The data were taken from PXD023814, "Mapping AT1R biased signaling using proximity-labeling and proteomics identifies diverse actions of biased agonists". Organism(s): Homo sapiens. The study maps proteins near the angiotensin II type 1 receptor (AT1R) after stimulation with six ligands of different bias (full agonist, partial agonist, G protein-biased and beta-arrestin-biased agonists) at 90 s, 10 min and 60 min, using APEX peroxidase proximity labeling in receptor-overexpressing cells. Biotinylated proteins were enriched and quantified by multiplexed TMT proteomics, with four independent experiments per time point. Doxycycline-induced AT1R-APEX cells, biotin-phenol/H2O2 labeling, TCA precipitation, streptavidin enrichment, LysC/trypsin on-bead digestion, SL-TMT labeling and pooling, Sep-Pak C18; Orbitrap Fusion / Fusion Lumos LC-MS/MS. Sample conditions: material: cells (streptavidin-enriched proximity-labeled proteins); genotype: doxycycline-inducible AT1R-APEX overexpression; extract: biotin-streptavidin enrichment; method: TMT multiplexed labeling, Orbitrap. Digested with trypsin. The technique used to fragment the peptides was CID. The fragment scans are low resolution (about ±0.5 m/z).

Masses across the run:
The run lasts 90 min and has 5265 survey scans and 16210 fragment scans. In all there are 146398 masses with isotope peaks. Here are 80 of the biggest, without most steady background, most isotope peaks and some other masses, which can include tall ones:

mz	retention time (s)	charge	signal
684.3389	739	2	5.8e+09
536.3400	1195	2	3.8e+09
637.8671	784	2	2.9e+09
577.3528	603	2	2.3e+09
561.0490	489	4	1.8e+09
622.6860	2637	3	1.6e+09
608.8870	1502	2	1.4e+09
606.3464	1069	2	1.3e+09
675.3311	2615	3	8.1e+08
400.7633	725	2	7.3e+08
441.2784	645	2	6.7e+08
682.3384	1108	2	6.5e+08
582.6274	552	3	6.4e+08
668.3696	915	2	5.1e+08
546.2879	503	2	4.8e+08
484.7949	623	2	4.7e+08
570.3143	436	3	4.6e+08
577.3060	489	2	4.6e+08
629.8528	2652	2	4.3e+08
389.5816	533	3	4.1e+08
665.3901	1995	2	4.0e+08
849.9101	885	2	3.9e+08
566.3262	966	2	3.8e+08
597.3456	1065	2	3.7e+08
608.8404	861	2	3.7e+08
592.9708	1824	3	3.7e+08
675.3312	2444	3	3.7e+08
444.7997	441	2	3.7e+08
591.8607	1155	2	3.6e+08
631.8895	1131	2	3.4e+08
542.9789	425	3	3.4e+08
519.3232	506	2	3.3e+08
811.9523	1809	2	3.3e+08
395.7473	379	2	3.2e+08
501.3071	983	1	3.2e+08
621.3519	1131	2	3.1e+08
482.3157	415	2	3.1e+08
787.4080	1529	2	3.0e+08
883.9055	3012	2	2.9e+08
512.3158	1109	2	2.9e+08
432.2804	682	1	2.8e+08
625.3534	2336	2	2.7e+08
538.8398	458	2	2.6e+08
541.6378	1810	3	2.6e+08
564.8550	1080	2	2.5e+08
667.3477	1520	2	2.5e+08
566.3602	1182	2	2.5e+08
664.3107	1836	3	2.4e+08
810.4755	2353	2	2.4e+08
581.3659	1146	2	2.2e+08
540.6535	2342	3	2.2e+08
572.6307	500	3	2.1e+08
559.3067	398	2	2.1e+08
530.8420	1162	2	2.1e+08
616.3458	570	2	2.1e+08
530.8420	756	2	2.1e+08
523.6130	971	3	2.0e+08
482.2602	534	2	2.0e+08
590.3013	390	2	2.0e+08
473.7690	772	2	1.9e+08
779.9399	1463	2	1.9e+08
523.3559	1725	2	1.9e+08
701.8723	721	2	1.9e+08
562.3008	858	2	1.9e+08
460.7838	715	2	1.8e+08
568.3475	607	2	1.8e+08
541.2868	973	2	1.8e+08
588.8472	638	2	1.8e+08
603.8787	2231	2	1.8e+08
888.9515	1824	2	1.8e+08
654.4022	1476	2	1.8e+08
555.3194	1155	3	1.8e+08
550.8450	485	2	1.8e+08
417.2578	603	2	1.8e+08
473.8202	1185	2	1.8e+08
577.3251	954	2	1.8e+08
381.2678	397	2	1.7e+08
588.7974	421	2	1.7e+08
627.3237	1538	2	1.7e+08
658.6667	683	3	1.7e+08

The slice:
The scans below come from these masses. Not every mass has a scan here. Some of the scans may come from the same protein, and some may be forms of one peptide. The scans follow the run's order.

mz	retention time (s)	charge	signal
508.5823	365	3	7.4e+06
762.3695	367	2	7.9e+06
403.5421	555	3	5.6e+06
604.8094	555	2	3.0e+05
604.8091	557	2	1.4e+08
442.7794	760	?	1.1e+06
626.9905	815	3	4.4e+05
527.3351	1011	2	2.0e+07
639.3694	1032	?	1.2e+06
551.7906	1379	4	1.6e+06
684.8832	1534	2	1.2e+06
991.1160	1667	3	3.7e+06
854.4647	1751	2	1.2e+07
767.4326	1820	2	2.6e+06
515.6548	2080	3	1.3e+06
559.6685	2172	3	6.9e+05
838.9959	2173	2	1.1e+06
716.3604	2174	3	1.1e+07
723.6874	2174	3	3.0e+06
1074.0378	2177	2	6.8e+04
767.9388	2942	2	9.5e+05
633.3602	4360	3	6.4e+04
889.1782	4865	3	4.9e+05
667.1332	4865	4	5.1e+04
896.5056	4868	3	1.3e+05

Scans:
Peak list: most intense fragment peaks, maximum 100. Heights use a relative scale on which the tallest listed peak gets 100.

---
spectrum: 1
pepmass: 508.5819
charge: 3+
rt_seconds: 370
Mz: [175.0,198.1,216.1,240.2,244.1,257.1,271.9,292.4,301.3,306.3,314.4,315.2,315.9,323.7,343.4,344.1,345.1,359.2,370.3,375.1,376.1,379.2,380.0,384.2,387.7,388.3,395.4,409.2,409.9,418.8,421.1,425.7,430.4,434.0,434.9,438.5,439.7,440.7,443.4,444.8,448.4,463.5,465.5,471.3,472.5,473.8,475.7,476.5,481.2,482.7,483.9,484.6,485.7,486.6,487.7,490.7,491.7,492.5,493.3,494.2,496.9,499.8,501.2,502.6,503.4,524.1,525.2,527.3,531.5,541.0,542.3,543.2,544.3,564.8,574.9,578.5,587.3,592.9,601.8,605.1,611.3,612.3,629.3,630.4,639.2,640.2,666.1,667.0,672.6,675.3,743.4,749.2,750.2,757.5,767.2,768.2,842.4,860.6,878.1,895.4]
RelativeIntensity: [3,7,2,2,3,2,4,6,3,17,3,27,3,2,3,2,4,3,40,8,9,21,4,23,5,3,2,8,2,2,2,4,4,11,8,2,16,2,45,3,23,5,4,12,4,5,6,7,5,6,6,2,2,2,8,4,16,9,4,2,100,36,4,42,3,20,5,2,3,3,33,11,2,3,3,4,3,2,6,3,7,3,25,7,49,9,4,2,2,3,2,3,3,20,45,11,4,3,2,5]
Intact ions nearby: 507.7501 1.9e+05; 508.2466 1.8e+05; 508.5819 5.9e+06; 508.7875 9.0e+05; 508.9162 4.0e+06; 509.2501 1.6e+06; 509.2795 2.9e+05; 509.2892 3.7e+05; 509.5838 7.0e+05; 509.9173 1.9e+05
Suggested sequence: [TMT6plex]-IQASQQDDSM[Oxidation]R
Assignment confidence: 0.99
Source protein: Lipolysis-stimulated lipoprotein receptor (LSR, Q86X29)
Assignments: 639.2 y(5), 767.2 y(6), 443.4 b(6) 2+, 502.6 p-H2O 3+, 370.3 b(5)-H2O 2+, 542.3 b(3), 315.2 a(1), 629.3 b(4), 384.2 y(6) 2+, 448.4 y(7) 2+, 379.2 b(5) 2+, 757.5 b(5), 524.1 y(4), 491.7 y(8) 2+ or b(7)-H2O 2+, 471.3 b(2), 768.2 y(6) M+1, 543.2 b(3) M+1, 640.2 y(5) M+1, 409.2 y(3), 611.3 b(4)-H2O, 630.4 b(4) M+1, 525.2 y(4) M+1, 612.3 b(4)-H2O M+1

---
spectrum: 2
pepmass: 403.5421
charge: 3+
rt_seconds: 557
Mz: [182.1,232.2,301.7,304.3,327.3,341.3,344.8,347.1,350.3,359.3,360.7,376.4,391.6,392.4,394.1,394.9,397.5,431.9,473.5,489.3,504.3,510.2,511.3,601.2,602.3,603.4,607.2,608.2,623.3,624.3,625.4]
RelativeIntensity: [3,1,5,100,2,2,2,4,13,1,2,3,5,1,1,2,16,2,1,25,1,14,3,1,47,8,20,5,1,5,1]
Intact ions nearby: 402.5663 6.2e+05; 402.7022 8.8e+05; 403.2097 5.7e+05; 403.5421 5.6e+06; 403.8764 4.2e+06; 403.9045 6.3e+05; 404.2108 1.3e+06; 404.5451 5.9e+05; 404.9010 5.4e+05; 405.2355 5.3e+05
Suggested sequence: [TMT6plex]-SGDLPYDGR
Assignment confidence: 0.98
Source protein: Lipolysis-stimulated lipoprotein receptor (LSR, Q86X29)
Assignments: 304.3 y(5) 2+, 602.3 b(4), 489.3 b(3) or b(7) 2+, 607.2 y(5), 397.5 p-H2O 3+, 510.2 y(4), 350.3 b(5) 2+, 603.4 b(4) M+1, 608.2 y(5) M+1, 301.7 b(4) 2+, 347.1 y(3), 511.3 y(4) M+1, 431.9 b(6) 2+

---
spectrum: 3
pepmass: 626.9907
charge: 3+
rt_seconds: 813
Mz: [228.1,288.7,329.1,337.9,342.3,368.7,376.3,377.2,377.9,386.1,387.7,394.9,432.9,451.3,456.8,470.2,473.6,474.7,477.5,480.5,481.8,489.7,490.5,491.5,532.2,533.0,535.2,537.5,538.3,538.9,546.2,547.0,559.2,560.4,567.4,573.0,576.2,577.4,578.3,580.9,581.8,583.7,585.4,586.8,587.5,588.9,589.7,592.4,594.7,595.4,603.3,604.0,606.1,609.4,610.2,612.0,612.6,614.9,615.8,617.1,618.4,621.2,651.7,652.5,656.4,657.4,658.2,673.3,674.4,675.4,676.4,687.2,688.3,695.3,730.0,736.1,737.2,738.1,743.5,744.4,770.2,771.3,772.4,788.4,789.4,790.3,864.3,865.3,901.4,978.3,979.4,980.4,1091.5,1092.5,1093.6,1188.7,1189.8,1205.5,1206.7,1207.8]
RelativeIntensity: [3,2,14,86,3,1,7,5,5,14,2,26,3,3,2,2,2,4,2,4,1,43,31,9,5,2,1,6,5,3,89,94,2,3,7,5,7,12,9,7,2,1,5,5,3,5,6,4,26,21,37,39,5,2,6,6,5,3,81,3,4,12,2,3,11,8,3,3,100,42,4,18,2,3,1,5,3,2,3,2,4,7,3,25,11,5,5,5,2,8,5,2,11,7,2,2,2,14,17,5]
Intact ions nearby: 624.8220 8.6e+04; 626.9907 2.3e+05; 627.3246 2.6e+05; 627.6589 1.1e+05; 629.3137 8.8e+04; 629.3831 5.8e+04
Suggested sequence: [TMT6plex]-C[Carbamidomethyl]VSC[Carbamidomethyl]QNLNPSNK[TMT6plex]
Assignment confidence: 0.99
Source protein: E3 SUMO-protein ligase RanBP2 (RANBP2, P49792)
Assignments: 674.4 y(4), 546.2 b(7) 2+, 337.9 y(4) 2+, 489.7 b(6) 2+, 675.4 y(4) M+1, 603.3 b(8) 2+, 394.9 y(5) 2+, 788.4 y(5), 1205.5 b(8), 577.4 y(3), 621.2 p-H2O 3+, 789.4 y(5) M+1, 1091.5 b(7), 656.4 y(4)-H2O, 978.3 b(6), 576.2 b(3), 1092.5 b(7) M+1, 376.3 y(1), 864.3 b(5), 979.4 b(6) M+1, 451.3 y(6) 2+

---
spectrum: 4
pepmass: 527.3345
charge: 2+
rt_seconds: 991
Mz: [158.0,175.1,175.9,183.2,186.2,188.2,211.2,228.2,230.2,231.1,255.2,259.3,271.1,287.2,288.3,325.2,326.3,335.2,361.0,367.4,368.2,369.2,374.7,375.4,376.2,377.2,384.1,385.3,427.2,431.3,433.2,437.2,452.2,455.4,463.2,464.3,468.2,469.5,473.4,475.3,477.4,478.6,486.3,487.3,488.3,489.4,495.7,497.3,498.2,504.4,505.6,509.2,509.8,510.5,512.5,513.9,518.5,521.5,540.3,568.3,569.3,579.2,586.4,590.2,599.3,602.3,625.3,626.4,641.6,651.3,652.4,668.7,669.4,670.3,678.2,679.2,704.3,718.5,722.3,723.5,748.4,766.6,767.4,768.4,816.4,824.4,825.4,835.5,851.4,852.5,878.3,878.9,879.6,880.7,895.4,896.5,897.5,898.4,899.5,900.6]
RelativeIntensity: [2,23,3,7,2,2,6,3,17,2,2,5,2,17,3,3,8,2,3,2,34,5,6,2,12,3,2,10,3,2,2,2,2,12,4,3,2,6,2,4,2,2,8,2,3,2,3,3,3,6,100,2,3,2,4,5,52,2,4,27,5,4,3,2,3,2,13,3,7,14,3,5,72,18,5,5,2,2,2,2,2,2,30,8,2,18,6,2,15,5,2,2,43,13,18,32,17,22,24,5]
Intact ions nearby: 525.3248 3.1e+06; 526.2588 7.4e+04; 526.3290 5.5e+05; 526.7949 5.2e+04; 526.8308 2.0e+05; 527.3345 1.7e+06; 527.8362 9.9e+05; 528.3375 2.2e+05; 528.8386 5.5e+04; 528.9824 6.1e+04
Suggested sequence: [TMT6plex]-GPALTPIR
Assignment confidence: 0.99
Source protein: Lipolysis-stimulated lipoprotein receptor (LSR, Q86X29)
Assignments: 669.4 b(5), 518.5 p-H2O 2+, 879.6 b(7), 368.2 y(3)-NH3, 767.4 y(7), 568.3 b(4), 175.1 y(1), 287.2 b(1), 651.3 b(5)-H2O, 880.7 b(7) M+1, 455.4 b(3), 385.3 y(3), 768.4 y(7) M+1, 486.3 y(4), 259.3 a(1), 569.3 b(4) M+1, 369.2 y(3)-NH3 M+1, 427.2 a(3), 599.3 y(5), 271.1 y(2)-NH3, 766.6 b(6), 748.4 b(6)-H2O, 487.3 y(4) M+1

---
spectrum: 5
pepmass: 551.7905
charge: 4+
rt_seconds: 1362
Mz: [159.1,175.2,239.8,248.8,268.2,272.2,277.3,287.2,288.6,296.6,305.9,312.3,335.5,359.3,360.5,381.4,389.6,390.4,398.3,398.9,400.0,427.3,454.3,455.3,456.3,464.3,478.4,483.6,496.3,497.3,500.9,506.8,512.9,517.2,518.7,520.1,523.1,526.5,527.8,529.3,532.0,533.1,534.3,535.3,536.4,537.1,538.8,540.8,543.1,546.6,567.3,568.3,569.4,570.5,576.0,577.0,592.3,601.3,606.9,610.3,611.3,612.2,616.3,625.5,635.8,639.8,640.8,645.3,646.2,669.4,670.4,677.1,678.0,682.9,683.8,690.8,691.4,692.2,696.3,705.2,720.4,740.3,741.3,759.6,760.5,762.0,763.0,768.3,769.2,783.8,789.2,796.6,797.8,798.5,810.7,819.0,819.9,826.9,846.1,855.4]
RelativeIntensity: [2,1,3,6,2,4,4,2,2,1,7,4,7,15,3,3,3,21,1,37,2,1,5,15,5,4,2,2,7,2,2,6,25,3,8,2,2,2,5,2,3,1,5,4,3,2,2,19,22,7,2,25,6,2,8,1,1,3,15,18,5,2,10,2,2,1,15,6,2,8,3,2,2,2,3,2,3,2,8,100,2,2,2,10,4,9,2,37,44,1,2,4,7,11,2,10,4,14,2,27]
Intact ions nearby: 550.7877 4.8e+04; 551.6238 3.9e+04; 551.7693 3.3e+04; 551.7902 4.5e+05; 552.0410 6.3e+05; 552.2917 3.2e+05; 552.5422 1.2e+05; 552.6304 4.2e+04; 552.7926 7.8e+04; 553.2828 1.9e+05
Compared with scan 4, this peptide measures about 1150.48 Da heavier. The peaks in common include that scan's b(3), b(4) and b(5).
Suggested sequence: [TMT6plex]-GPALTPIRDEEWGGHSPR
Assignment confidence: 0.99
Source protein: Lipolysis-stimulated lipoprotein receptor (LSR, Q86X29)
Assignments: 705.2 b(11) 2+, 768.3 y(13) 2+, 398.9 y(7) 2+, 855.4 b(14) 2+, 512.9 y(13) 3+, 568.3 b(4), 610.3 y(6), 455.3 b(3), 359.3 y(3), 640.8 b(10) 2+, 826.9 b(13) 2+, 616.3 b(15) 3+, 819.0 y(14) 2+, 759.6 y(13)-H2O 2+, 669.4 b(5), 696.3 b(11)-NH3 2+ or b(11)-H2O 2+, 518.7 y(9)-H2O 2+ or b(8) 2+, 496.3 y(4), 569.4 b(4) M+1, 611.3 y(6) M+1, 456.3 b(3) M+1, 527.8 y(9) 2+, 272.2 y(2), 360.5 y(3) M+1, 670.4 b(5) M+1, 497.3 y(4) M+1, 159.1 imm. W

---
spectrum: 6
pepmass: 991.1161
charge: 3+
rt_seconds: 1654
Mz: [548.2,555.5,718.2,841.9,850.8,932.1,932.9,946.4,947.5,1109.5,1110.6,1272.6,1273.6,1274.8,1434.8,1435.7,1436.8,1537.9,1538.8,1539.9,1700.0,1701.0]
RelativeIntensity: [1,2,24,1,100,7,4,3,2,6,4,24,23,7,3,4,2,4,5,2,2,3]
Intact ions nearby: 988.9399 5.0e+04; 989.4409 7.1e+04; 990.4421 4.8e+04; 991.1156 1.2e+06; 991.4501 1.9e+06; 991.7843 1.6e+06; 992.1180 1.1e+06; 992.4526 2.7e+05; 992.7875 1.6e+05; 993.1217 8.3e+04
Suggested sequence: [TMT6plex]-EEEEEAYYPPAPPPYSETDSQASR
Assignment confidence: 0.60
Could also be: anything else, probability 0.40
Source protein: Lipolysis-stimulated lipoprotein receptor (LSR, Q86X29), if the peptide is right
Assignments: 850.8 y(16) 2+, 1272.6 b(8), 718.2 y(13) 2+, 1273.6 b(8) M+1, 932.1 y(17) 2+, 1109.5 b(7), 1110.6 b(7) M+1, 1537.9 b(11), 1434.8 y(13), 946.4 b(6), 1700.0 y(16), 947.5 b(6) M+1

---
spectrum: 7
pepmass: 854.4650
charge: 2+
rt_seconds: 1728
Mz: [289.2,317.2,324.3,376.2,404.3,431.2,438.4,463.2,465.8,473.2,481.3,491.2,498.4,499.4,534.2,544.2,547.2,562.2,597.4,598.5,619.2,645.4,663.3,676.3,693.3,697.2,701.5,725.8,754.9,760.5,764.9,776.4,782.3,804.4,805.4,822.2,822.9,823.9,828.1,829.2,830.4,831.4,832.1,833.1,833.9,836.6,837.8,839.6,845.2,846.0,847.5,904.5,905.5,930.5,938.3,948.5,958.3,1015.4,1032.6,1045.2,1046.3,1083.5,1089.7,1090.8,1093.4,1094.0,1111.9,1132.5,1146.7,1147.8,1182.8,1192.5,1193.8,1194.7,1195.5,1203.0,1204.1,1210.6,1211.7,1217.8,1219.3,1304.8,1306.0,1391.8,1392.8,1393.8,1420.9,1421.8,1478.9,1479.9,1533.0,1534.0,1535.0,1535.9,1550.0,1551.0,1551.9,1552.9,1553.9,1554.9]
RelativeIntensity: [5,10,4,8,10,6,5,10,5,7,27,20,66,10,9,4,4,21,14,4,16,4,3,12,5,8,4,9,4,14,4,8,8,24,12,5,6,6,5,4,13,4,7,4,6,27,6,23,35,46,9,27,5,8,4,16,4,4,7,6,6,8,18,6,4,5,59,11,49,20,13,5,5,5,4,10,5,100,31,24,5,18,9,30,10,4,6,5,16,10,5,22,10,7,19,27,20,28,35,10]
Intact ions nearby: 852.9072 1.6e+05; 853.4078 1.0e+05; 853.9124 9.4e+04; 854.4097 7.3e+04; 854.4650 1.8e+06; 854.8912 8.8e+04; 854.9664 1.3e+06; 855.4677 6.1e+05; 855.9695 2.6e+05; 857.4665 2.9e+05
Suggested sequence: [TMT6plex]-SSSAGGQGSYVPLLR
Assignment confidence: 0.99
Source protein: Lipolysis-stimulated lipoprotein receptor (LSR, Q86X29)
Assignments: 1210.6 b(11), 498.4 y(4), 1146.7 y(11), 845.2 p-H2O 2+, 1211.7 b(11) M+1, 1391.8 y(14), 481.3 y(4)-NH3, 904.5 y(8), 804.4 b(7), 1217.8 y(12), 1534.0 b(14), 562.2 b(4), 491.2 b(3), 1147.8 y(11) M+1, 1304.8 y(13), 1089.7 y(10), 619.2 b(5), 948.5 b(9), 760.5 y(6), 597.4 y(5), 805.4 b(7) M+1, 676.3 b(6), 1535.0 b(14) M+1, 317.2 b(1), 1392.8 y(14) M+1, 499.4 y(4) M+1, 404.3 b(2), 463.2 a(3), 534.2 a(4), 1306.0 y(13) M+1, 847.5 y(7), 930.5 b(9)-H2O, 376.2 a(2), 1032.6 y(9), 473.2 b(3)-H2O, 1090.8 y(10) M+1, 1420.9 b(13), 905.5 y(8) M+1, 1421.8 b(13) M+1, 289.2 a(1), 1192.5 b(11)-H2O, 544.2 b(4)-H2O, 598.5 y(5) M+1

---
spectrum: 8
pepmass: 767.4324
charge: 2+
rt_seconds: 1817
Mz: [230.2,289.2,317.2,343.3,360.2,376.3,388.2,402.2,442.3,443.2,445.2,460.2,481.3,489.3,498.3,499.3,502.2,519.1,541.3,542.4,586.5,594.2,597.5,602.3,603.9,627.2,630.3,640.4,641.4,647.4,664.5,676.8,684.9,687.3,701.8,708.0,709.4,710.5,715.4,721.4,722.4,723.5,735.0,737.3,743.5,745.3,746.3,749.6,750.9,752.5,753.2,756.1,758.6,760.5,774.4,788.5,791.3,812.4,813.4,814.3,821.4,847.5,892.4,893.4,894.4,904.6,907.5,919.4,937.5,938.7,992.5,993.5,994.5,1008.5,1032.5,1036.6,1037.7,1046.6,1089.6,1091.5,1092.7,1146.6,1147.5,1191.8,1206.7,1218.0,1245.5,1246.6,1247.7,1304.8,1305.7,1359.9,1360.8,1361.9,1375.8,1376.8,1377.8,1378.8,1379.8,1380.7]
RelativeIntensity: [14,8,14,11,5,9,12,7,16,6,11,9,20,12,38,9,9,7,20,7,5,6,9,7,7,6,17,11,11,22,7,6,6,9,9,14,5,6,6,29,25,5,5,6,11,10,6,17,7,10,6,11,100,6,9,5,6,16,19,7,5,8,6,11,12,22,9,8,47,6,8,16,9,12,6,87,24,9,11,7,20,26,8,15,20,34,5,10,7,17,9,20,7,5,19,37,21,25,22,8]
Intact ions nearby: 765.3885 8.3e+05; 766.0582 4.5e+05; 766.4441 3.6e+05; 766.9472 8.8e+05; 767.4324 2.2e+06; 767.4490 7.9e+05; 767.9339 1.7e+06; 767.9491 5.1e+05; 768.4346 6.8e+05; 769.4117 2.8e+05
Against scan 7, the neutral mass is about 174.07 Da lighter. Recurring here: that scan's y(4), y(5), y(6), y(7), y(8), y(9), y(10) and y(11). Moved by the same mass: scan 7's b(4) to 388.2 (b(2) here), b(5) to 445.2 (b(3) here), b(6) to 502.2 (b(4) here), b(7) to 630.3 (b(5) here), b(9) to 774.4 (b(7) here).
Suggested sequence: [TMT6plex]-SAGGQGSYVPLLR
Assignment confidence: 0.99
Source protein: Lipolysis-stimulated lipoprotein receptor (LSR, Q86X29)
Assignments: 758.6 p-H2O 2+, 1036.6 b(9), 937.5 b(8), 498.3 y(4), 1146.6 y(11), 1037.7 b(9) M+1, 904.6 y(8), 481.3 y(4)-NH3, 1359.9 b(12), 630.3 b(5), 317.2 b(1), 388.2 b(2), 743.5 y(6)-NH3, 445.2 b(3), 1089.6 y(10), 1246.6 b(11), 597.5 y(5), 687.3 b(6), 774.4 b(7), 502.2 b(4), 499.3 y(4) M+1, 1147.5 y(11) M+1, 847.5 y(7), 919.4 b(8)-H2O, 289.2 a(1), 1247.7 b(11) M+1, 1360.8 b(12) M+1, 602.3 a(5), 760.5 y(6), 1032.5 y(9), 938.7 b(8) M+1

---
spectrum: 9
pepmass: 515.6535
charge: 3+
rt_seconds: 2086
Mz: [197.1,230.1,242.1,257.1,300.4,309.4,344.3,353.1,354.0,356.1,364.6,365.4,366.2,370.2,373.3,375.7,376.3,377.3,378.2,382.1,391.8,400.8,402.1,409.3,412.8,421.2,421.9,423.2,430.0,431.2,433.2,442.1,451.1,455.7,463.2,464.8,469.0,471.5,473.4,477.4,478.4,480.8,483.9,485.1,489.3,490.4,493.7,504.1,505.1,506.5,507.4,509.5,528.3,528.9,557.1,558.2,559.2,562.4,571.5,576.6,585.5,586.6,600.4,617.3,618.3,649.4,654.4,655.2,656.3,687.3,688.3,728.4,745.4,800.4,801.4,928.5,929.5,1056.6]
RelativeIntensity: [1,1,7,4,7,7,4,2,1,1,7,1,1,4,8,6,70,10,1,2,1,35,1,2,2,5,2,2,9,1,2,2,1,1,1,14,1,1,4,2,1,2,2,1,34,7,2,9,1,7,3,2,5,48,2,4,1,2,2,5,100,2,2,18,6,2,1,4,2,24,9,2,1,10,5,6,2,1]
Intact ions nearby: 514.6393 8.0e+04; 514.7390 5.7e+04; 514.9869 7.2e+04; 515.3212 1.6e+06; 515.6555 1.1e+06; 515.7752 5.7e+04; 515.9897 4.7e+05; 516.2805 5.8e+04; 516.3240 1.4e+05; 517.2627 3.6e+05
Suggested sequence: [TMT6plex]-SQLELQQLK[TMT6plex]
Assignment confidence: 0.99
Source protein: Breast cancer anti-estrogen resistance protein 1 (BCAR1, P56945)
Assignments: 585.5 b(8) 2+, 376.3 y(1), 528.9 b(7) 2+, 400.8 b(5) 2+, 489.3 y(2), 687.3 b(4), 617.3 y(3), 464.8 b(6) 2+, 800.4 b(5), 377.3 y(1) M+1, 688.3 b(4) M+1, 430.0 y(5) 2+, 373.3 y(4) 2+, 309.4 y(3) 2+, 490.4 y(2) M+1, 928.5 b(6), 618.3 y(3) M+1, 801.4 b(5) M+1, 558.2 b(3), 344.3 b(4) 2+, 929.5 b(6) M+1, 559.2 b(3) M+1

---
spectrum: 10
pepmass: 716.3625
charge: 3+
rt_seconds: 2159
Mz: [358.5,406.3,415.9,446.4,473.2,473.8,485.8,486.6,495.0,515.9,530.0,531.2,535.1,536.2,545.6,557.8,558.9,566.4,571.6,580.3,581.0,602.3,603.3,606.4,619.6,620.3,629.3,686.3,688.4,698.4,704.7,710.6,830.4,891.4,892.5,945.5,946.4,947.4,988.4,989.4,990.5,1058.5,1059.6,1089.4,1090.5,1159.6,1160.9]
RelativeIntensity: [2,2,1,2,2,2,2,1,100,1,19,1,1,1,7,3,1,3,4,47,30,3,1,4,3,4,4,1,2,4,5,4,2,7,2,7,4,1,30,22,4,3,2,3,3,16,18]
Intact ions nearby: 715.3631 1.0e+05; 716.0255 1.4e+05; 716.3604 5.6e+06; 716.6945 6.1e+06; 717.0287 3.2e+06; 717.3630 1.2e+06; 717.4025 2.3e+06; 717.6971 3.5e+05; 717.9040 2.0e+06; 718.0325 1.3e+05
Suggested sequence: [TMT6plex]-SVDALDDLTPPSTAESGSR
Assignment confidence: 0.99
Source protein: Lipolysis-stimulated lipoprotein receptor (LSR, Q86X29)
Assignments: 495.0 y(10) 2+, 580.3 b(9) 2+, 988.4 y(10), 989.4 y(10) M+1, 530.0 b(8) 2+, 1159.6 b(9), 545.6 y(11) 2+, 945.5 b(7), 891.4 y(9), 606.4 y(6), 710.6 p-H2O 3+, 946.4 b(7) M+1, 1058.5 b(8), 1089.4 y(11), 602.3 b(4), 1059.6 b(8) M+1, 892.5 y(9) M+1, 603.3 b(4) M+1

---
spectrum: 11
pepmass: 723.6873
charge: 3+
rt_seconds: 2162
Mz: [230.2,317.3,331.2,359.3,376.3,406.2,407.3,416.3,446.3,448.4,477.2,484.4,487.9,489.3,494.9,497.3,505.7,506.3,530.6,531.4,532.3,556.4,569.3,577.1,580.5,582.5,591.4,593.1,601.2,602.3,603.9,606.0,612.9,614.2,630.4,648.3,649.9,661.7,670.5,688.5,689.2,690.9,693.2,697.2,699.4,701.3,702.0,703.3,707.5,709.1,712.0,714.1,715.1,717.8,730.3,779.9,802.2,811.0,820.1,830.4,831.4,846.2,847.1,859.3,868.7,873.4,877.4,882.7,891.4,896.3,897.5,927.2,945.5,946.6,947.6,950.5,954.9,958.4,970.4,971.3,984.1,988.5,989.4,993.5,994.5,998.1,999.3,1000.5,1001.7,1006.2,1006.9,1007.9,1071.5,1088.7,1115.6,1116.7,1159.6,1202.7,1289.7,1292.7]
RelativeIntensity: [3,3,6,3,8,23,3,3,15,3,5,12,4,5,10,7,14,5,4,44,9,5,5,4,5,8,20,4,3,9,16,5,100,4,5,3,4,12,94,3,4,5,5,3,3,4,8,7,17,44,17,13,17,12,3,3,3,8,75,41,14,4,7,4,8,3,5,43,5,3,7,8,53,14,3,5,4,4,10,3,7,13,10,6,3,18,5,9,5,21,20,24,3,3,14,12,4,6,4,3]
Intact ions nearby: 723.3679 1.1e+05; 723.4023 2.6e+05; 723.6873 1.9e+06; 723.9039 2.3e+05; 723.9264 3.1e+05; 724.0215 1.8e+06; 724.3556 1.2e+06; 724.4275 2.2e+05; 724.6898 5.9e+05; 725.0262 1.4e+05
Suggested sequence: unidentified

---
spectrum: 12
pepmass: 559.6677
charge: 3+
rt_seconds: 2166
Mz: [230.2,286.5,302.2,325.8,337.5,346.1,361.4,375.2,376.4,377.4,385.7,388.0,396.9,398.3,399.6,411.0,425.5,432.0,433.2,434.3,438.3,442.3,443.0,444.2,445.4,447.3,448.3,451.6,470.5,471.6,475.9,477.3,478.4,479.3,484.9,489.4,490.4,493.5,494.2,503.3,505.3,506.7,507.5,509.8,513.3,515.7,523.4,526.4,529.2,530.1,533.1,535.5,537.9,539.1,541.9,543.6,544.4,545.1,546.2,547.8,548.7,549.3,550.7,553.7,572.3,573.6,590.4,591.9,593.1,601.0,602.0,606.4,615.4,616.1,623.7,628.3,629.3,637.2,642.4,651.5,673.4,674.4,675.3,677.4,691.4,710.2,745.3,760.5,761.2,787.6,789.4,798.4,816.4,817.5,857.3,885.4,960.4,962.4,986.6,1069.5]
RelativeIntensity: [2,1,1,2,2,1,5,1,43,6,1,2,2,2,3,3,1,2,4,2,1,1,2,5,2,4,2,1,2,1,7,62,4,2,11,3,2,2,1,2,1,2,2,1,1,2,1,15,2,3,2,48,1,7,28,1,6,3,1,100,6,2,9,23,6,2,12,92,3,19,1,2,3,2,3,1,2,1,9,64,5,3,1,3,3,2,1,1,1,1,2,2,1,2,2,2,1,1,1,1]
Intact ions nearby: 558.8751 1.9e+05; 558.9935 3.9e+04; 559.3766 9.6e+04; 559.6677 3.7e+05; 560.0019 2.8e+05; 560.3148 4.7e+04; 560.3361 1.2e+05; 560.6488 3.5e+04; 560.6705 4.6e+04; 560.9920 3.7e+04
Suggested sequence: [TMT6plex]-VDLPGSSTTLTK[TMT6plex]
Assignment confidence: 0.99
Source protein: Sorbin and SH3 domain-containing protein 2 (SORBS2, O94875)
Assignments: 591.9 b(10)-H2O 2+, 651.5 b(11) 2+, 477.3 y(2), 535.5 b(9)-H2O 2+, 376.4 y(1), 553.7 p-H2O 3+, 601.0 b(10) 2+, 590.4 y(3), 484.9 b(8)-H2O 2+, 642.4 b(11)-H2O 2+, 544.4 b(9) 2+, 572.3 y(3)-H2O, 377.4 y(1) M+1, 444.2 b(2), 673.4 y(4)-H2O, 478.4 y(2) M+1, 691.4 y(4), 674.4 y(4)-H2O M+1, 396.9 y(5) 2+, 798.4 b(6)

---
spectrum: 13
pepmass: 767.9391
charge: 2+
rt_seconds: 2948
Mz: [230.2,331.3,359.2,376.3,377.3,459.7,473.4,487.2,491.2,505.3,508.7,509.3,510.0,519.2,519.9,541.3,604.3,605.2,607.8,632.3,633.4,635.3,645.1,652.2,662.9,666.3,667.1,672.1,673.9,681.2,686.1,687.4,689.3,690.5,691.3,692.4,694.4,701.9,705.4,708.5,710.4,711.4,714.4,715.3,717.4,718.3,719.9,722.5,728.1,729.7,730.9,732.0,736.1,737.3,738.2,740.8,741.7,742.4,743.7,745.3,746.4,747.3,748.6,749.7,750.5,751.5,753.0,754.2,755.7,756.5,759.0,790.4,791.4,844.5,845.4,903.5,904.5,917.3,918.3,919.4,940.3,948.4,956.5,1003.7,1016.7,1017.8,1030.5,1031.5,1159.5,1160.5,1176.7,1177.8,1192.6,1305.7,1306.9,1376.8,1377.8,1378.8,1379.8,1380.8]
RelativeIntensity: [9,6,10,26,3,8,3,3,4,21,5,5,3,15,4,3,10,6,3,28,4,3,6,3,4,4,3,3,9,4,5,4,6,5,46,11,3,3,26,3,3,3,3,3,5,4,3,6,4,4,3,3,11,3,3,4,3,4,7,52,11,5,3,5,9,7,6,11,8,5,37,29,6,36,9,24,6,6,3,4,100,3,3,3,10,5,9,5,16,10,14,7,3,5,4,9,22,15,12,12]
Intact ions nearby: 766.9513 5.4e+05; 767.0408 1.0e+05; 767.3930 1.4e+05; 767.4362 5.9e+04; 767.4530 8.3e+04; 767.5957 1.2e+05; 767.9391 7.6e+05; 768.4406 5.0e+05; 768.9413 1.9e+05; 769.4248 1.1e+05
Suggested sequence: [TMT6plex]-EC[Carbamidomethyl]IIVWEK[TMT6plex]
Assignment confidence: 0.99
Source protein: E3 SUMO-protein ligase RanBP2 (RANBP2, P49792)
Assignments: 745.3 b(4), 691.3 y(3), 759.0 p-H2O 2+, 844.5 b(5), 790.4 y(4), 632.3 b(3), 376.3 y(1), 903.5 y(5), 505.3 y(2), 519.2 b(2), 1176.7 y(7), 746.4 b(4) M+1, 692.4 y(3) M+1, 359.2 b(1), 604.3 a(3), 1016.7 y(6), 845.4 b(5) M+1, 1030.5 b(6), 1177.8 y(7) M+1, 791.4 y(4) M+1, 904.5 y(5) M+1, 1031.5 b(6) M+1, 1017.8 y(6) M+1, 717.4 a(4), 491.2 a(2), 633.4 b(3) M+1, 377.3 y(1) M+1

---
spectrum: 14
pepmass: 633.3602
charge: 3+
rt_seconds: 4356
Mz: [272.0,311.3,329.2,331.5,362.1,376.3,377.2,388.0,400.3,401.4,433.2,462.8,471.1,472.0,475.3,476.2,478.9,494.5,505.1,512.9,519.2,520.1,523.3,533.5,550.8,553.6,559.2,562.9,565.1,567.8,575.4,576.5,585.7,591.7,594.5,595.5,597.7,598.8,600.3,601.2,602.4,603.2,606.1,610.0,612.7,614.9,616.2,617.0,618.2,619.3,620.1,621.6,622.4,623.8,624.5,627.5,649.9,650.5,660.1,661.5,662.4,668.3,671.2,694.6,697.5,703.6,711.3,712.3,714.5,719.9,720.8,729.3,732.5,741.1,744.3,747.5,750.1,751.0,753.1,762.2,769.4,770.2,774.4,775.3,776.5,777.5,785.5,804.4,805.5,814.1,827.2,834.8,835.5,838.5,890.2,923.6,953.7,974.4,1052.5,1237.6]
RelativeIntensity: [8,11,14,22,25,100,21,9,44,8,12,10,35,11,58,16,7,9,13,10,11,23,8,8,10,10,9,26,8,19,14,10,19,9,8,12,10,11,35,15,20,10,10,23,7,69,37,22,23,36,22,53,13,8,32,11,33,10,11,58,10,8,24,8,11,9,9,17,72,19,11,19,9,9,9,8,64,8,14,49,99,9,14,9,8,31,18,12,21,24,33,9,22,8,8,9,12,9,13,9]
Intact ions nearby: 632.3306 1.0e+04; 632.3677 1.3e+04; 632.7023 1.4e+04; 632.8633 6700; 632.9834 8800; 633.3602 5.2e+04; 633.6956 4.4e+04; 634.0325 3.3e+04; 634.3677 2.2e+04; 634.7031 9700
Suggested sequence: [Acetyl]-GATGAAEPLQSVLWVK[TMT6plex]
Assignment confidence: 0.99
Source protein: Ceramide kinase (CERK, Q8TCT0)
Assignments: 376.3 y(1), 714.5 y(10) 2+, 750.1 y(11) 2+, 475.3 y(2), 661.5 y(3), 762.2 b(15) 2+, 400.3 b(5), 619.3 b(13) 2+, 600.3 b(7), 649.9 y(9) 2+, 562.9 b(12) 2+, 814.1 y(13) 2+, 377.2 y(1) M+1, 785.5 y(12) 2+, 476.2 y(2) M+1, 601.2 b(7) M+1, 774.4 y(4), 329.2 b(4), 662.4 y(3) M+1, 388.0 y(4) 2+, 1237.6 b(13), 775.3 y(4) M+1, 401.4 b(5) M+1

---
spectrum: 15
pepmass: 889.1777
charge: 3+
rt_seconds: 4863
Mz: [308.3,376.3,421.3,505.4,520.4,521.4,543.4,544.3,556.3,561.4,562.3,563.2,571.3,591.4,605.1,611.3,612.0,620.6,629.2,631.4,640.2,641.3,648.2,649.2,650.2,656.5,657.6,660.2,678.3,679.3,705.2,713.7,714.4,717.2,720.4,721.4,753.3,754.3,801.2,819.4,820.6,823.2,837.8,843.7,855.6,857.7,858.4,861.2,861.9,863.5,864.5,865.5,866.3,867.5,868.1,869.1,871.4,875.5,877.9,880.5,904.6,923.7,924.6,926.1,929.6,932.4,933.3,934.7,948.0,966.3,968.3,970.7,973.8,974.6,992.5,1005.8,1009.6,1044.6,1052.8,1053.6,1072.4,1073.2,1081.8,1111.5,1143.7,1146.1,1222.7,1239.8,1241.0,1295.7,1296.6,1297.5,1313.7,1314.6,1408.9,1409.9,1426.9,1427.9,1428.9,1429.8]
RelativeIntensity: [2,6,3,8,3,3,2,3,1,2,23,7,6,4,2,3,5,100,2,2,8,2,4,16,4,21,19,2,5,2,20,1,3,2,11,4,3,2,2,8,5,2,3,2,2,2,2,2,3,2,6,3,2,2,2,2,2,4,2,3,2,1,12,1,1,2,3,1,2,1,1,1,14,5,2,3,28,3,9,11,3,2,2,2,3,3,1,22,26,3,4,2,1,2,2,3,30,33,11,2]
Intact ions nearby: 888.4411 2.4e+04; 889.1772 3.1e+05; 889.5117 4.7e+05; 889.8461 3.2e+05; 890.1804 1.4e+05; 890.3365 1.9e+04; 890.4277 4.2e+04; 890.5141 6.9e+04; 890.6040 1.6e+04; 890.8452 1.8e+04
Suggested sequence: [TMT6plex]-ISLLPNDEDSLPPLLVASGEK[TMT6plex]
Assignment confidence: 0.99
Source protein: Zinc finger FYVE domain-containing protein 16 (ZFYVE16, Q7Z3T8)
Assignments: 620.6 y(10) 2+, 1427.9 b(11) M+1, 1426.9 b(11), 562.3 y(3), 1239.8 y(10), 656.5 b(4), 649.2 y(4) or b(10)-NH3 2+, 973.8 b(16) 2+, 720.4 y(5), 1052.8 b(18) 2+, 819.4 y(6), 505.4 y(2), 563.2 y(3) M+1, 376.3 y(1), 820.6 y(6) M+1, 721.4 y(5) M+1, 1295.7 b(10)-H2O, 1005.8 y(17) 2+, 544.3 y(3)-H2O, 543.4 b(3)

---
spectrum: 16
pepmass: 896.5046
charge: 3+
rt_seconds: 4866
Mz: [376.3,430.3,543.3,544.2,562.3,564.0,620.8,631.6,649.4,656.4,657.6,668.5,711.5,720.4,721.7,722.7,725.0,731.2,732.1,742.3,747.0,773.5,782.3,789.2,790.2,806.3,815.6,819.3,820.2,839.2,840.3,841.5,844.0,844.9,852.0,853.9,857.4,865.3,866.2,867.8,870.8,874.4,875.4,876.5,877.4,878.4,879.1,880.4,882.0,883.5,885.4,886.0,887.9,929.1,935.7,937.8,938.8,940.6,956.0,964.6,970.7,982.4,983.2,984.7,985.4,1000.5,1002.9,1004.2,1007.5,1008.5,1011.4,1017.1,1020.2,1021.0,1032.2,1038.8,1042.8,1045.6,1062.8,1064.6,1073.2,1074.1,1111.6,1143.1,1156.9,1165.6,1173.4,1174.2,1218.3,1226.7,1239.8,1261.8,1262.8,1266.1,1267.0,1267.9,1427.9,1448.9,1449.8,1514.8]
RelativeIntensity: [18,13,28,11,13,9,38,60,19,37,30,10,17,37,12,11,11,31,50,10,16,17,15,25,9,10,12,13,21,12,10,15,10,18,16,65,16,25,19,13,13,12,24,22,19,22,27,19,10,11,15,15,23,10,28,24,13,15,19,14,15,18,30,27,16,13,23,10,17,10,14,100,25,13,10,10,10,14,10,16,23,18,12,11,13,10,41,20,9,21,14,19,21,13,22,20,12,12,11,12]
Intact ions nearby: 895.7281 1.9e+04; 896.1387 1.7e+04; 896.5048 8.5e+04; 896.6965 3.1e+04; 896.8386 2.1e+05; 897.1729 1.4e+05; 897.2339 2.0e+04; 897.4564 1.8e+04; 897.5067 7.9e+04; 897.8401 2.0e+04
Suggested sequence: no reliable match

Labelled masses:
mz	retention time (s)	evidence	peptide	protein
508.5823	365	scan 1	[TMT6plex]-IQASQQDDSM[Oxidation]R	LSR
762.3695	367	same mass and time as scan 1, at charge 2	[TMT6plex]-IQASQQDDSM[Oxidation]R	LSR
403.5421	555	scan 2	[TMT6plex]-SGDLPYDGR	LSR
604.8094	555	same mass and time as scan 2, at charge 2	[TMT6plex]-SGDLPYDGR	LSR
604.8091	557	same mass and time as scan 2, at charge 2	[TMT6plex]-SGDLPYDGR	LSR
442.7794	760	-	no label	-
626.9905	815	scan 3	[TMT6plex]-C[Carbamidomethyl]VSC[Carbamidomethyl]QNLNPSNK[TMT6plex]	RANBP2
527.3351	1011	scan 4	[TMT6plex]-GPALTPIR	LSR
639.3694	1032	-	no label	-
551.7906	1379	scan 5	[TMT6plex]-GPALTPIRDEEWGGHSPR	LSR
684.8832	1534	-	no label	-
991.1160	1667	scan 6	[TMT6plex]-EEEEEAYYPPAPPPYSETDSQASR (uncertain)	LSR, if the peptide is right
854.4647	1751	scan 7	[TMT6plex]-SSSAGGQGSYVPLLR	LSR
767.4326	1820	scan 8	[TMT6plex]-SAGGQGSYVPLLR	LSR
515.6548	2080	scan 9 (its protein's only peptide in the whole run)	[TMT6plex]-SQLELQQLK[TMT6plex]	BCAR1 (rests on one peptide)
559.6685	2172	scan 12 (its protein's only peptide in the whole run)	[TMT6plex]-VDLPGSSTTLTK[TMT6plex]	SORBS2 (rests on one peptide)
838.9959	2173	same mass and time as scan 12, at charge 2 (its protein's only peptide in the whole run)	[TMT6plex]-VDLPGSSTTLTK[TMT6plex]	SORBS2 (rests on one peptide)
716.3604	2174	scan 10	[TMT6plex]-SVDALDDLTPPSTAESGSR	LSR
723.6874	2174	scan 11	no label	-
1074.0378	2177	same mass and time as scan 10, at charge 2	[TMT6plex]-SVDALDDLTPPSTAESGSR	LSR
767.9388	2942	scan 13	[TMT6plex]-EC[Carbamidomethyl]IIVWEK[TMT6plex]	RANBP2
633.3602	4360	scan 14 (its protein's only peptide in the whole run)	[Acetyl]-GATGAAEPLQSVLWVK[TMT6plex]	CERK (rests on one peptide)
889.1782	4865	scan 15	[TMT6plex]-ISLLPNDEDSLPPLLVASGEK[TMT6plex]	ZFYVE16
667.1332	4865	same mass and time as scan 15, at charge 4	[TMT6plex]-ISLLPNDEDSLPPLLVASGEK[TMT6plex]	ZFYVE16
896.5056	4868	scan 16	no label	-

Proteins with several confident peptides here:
- Scans 1, 2, 4, 5, 7, 8 and 10: 7 peptides of Lipolysis-stimulated lipoprotein receptor (LSR, Q86X29). These scans cover residues 363-377, 393-403, 449-466, 493-511 and 581-589 of its 649 residues. Scan 6 may belong here too.
- Scans 3 and 13: 2 peptides of E3 SUMO-protein ligase RanBP2 (RANBP2, P49792). These scans cover residues 1372-1383 and 2709-2716 of its 3224 residues.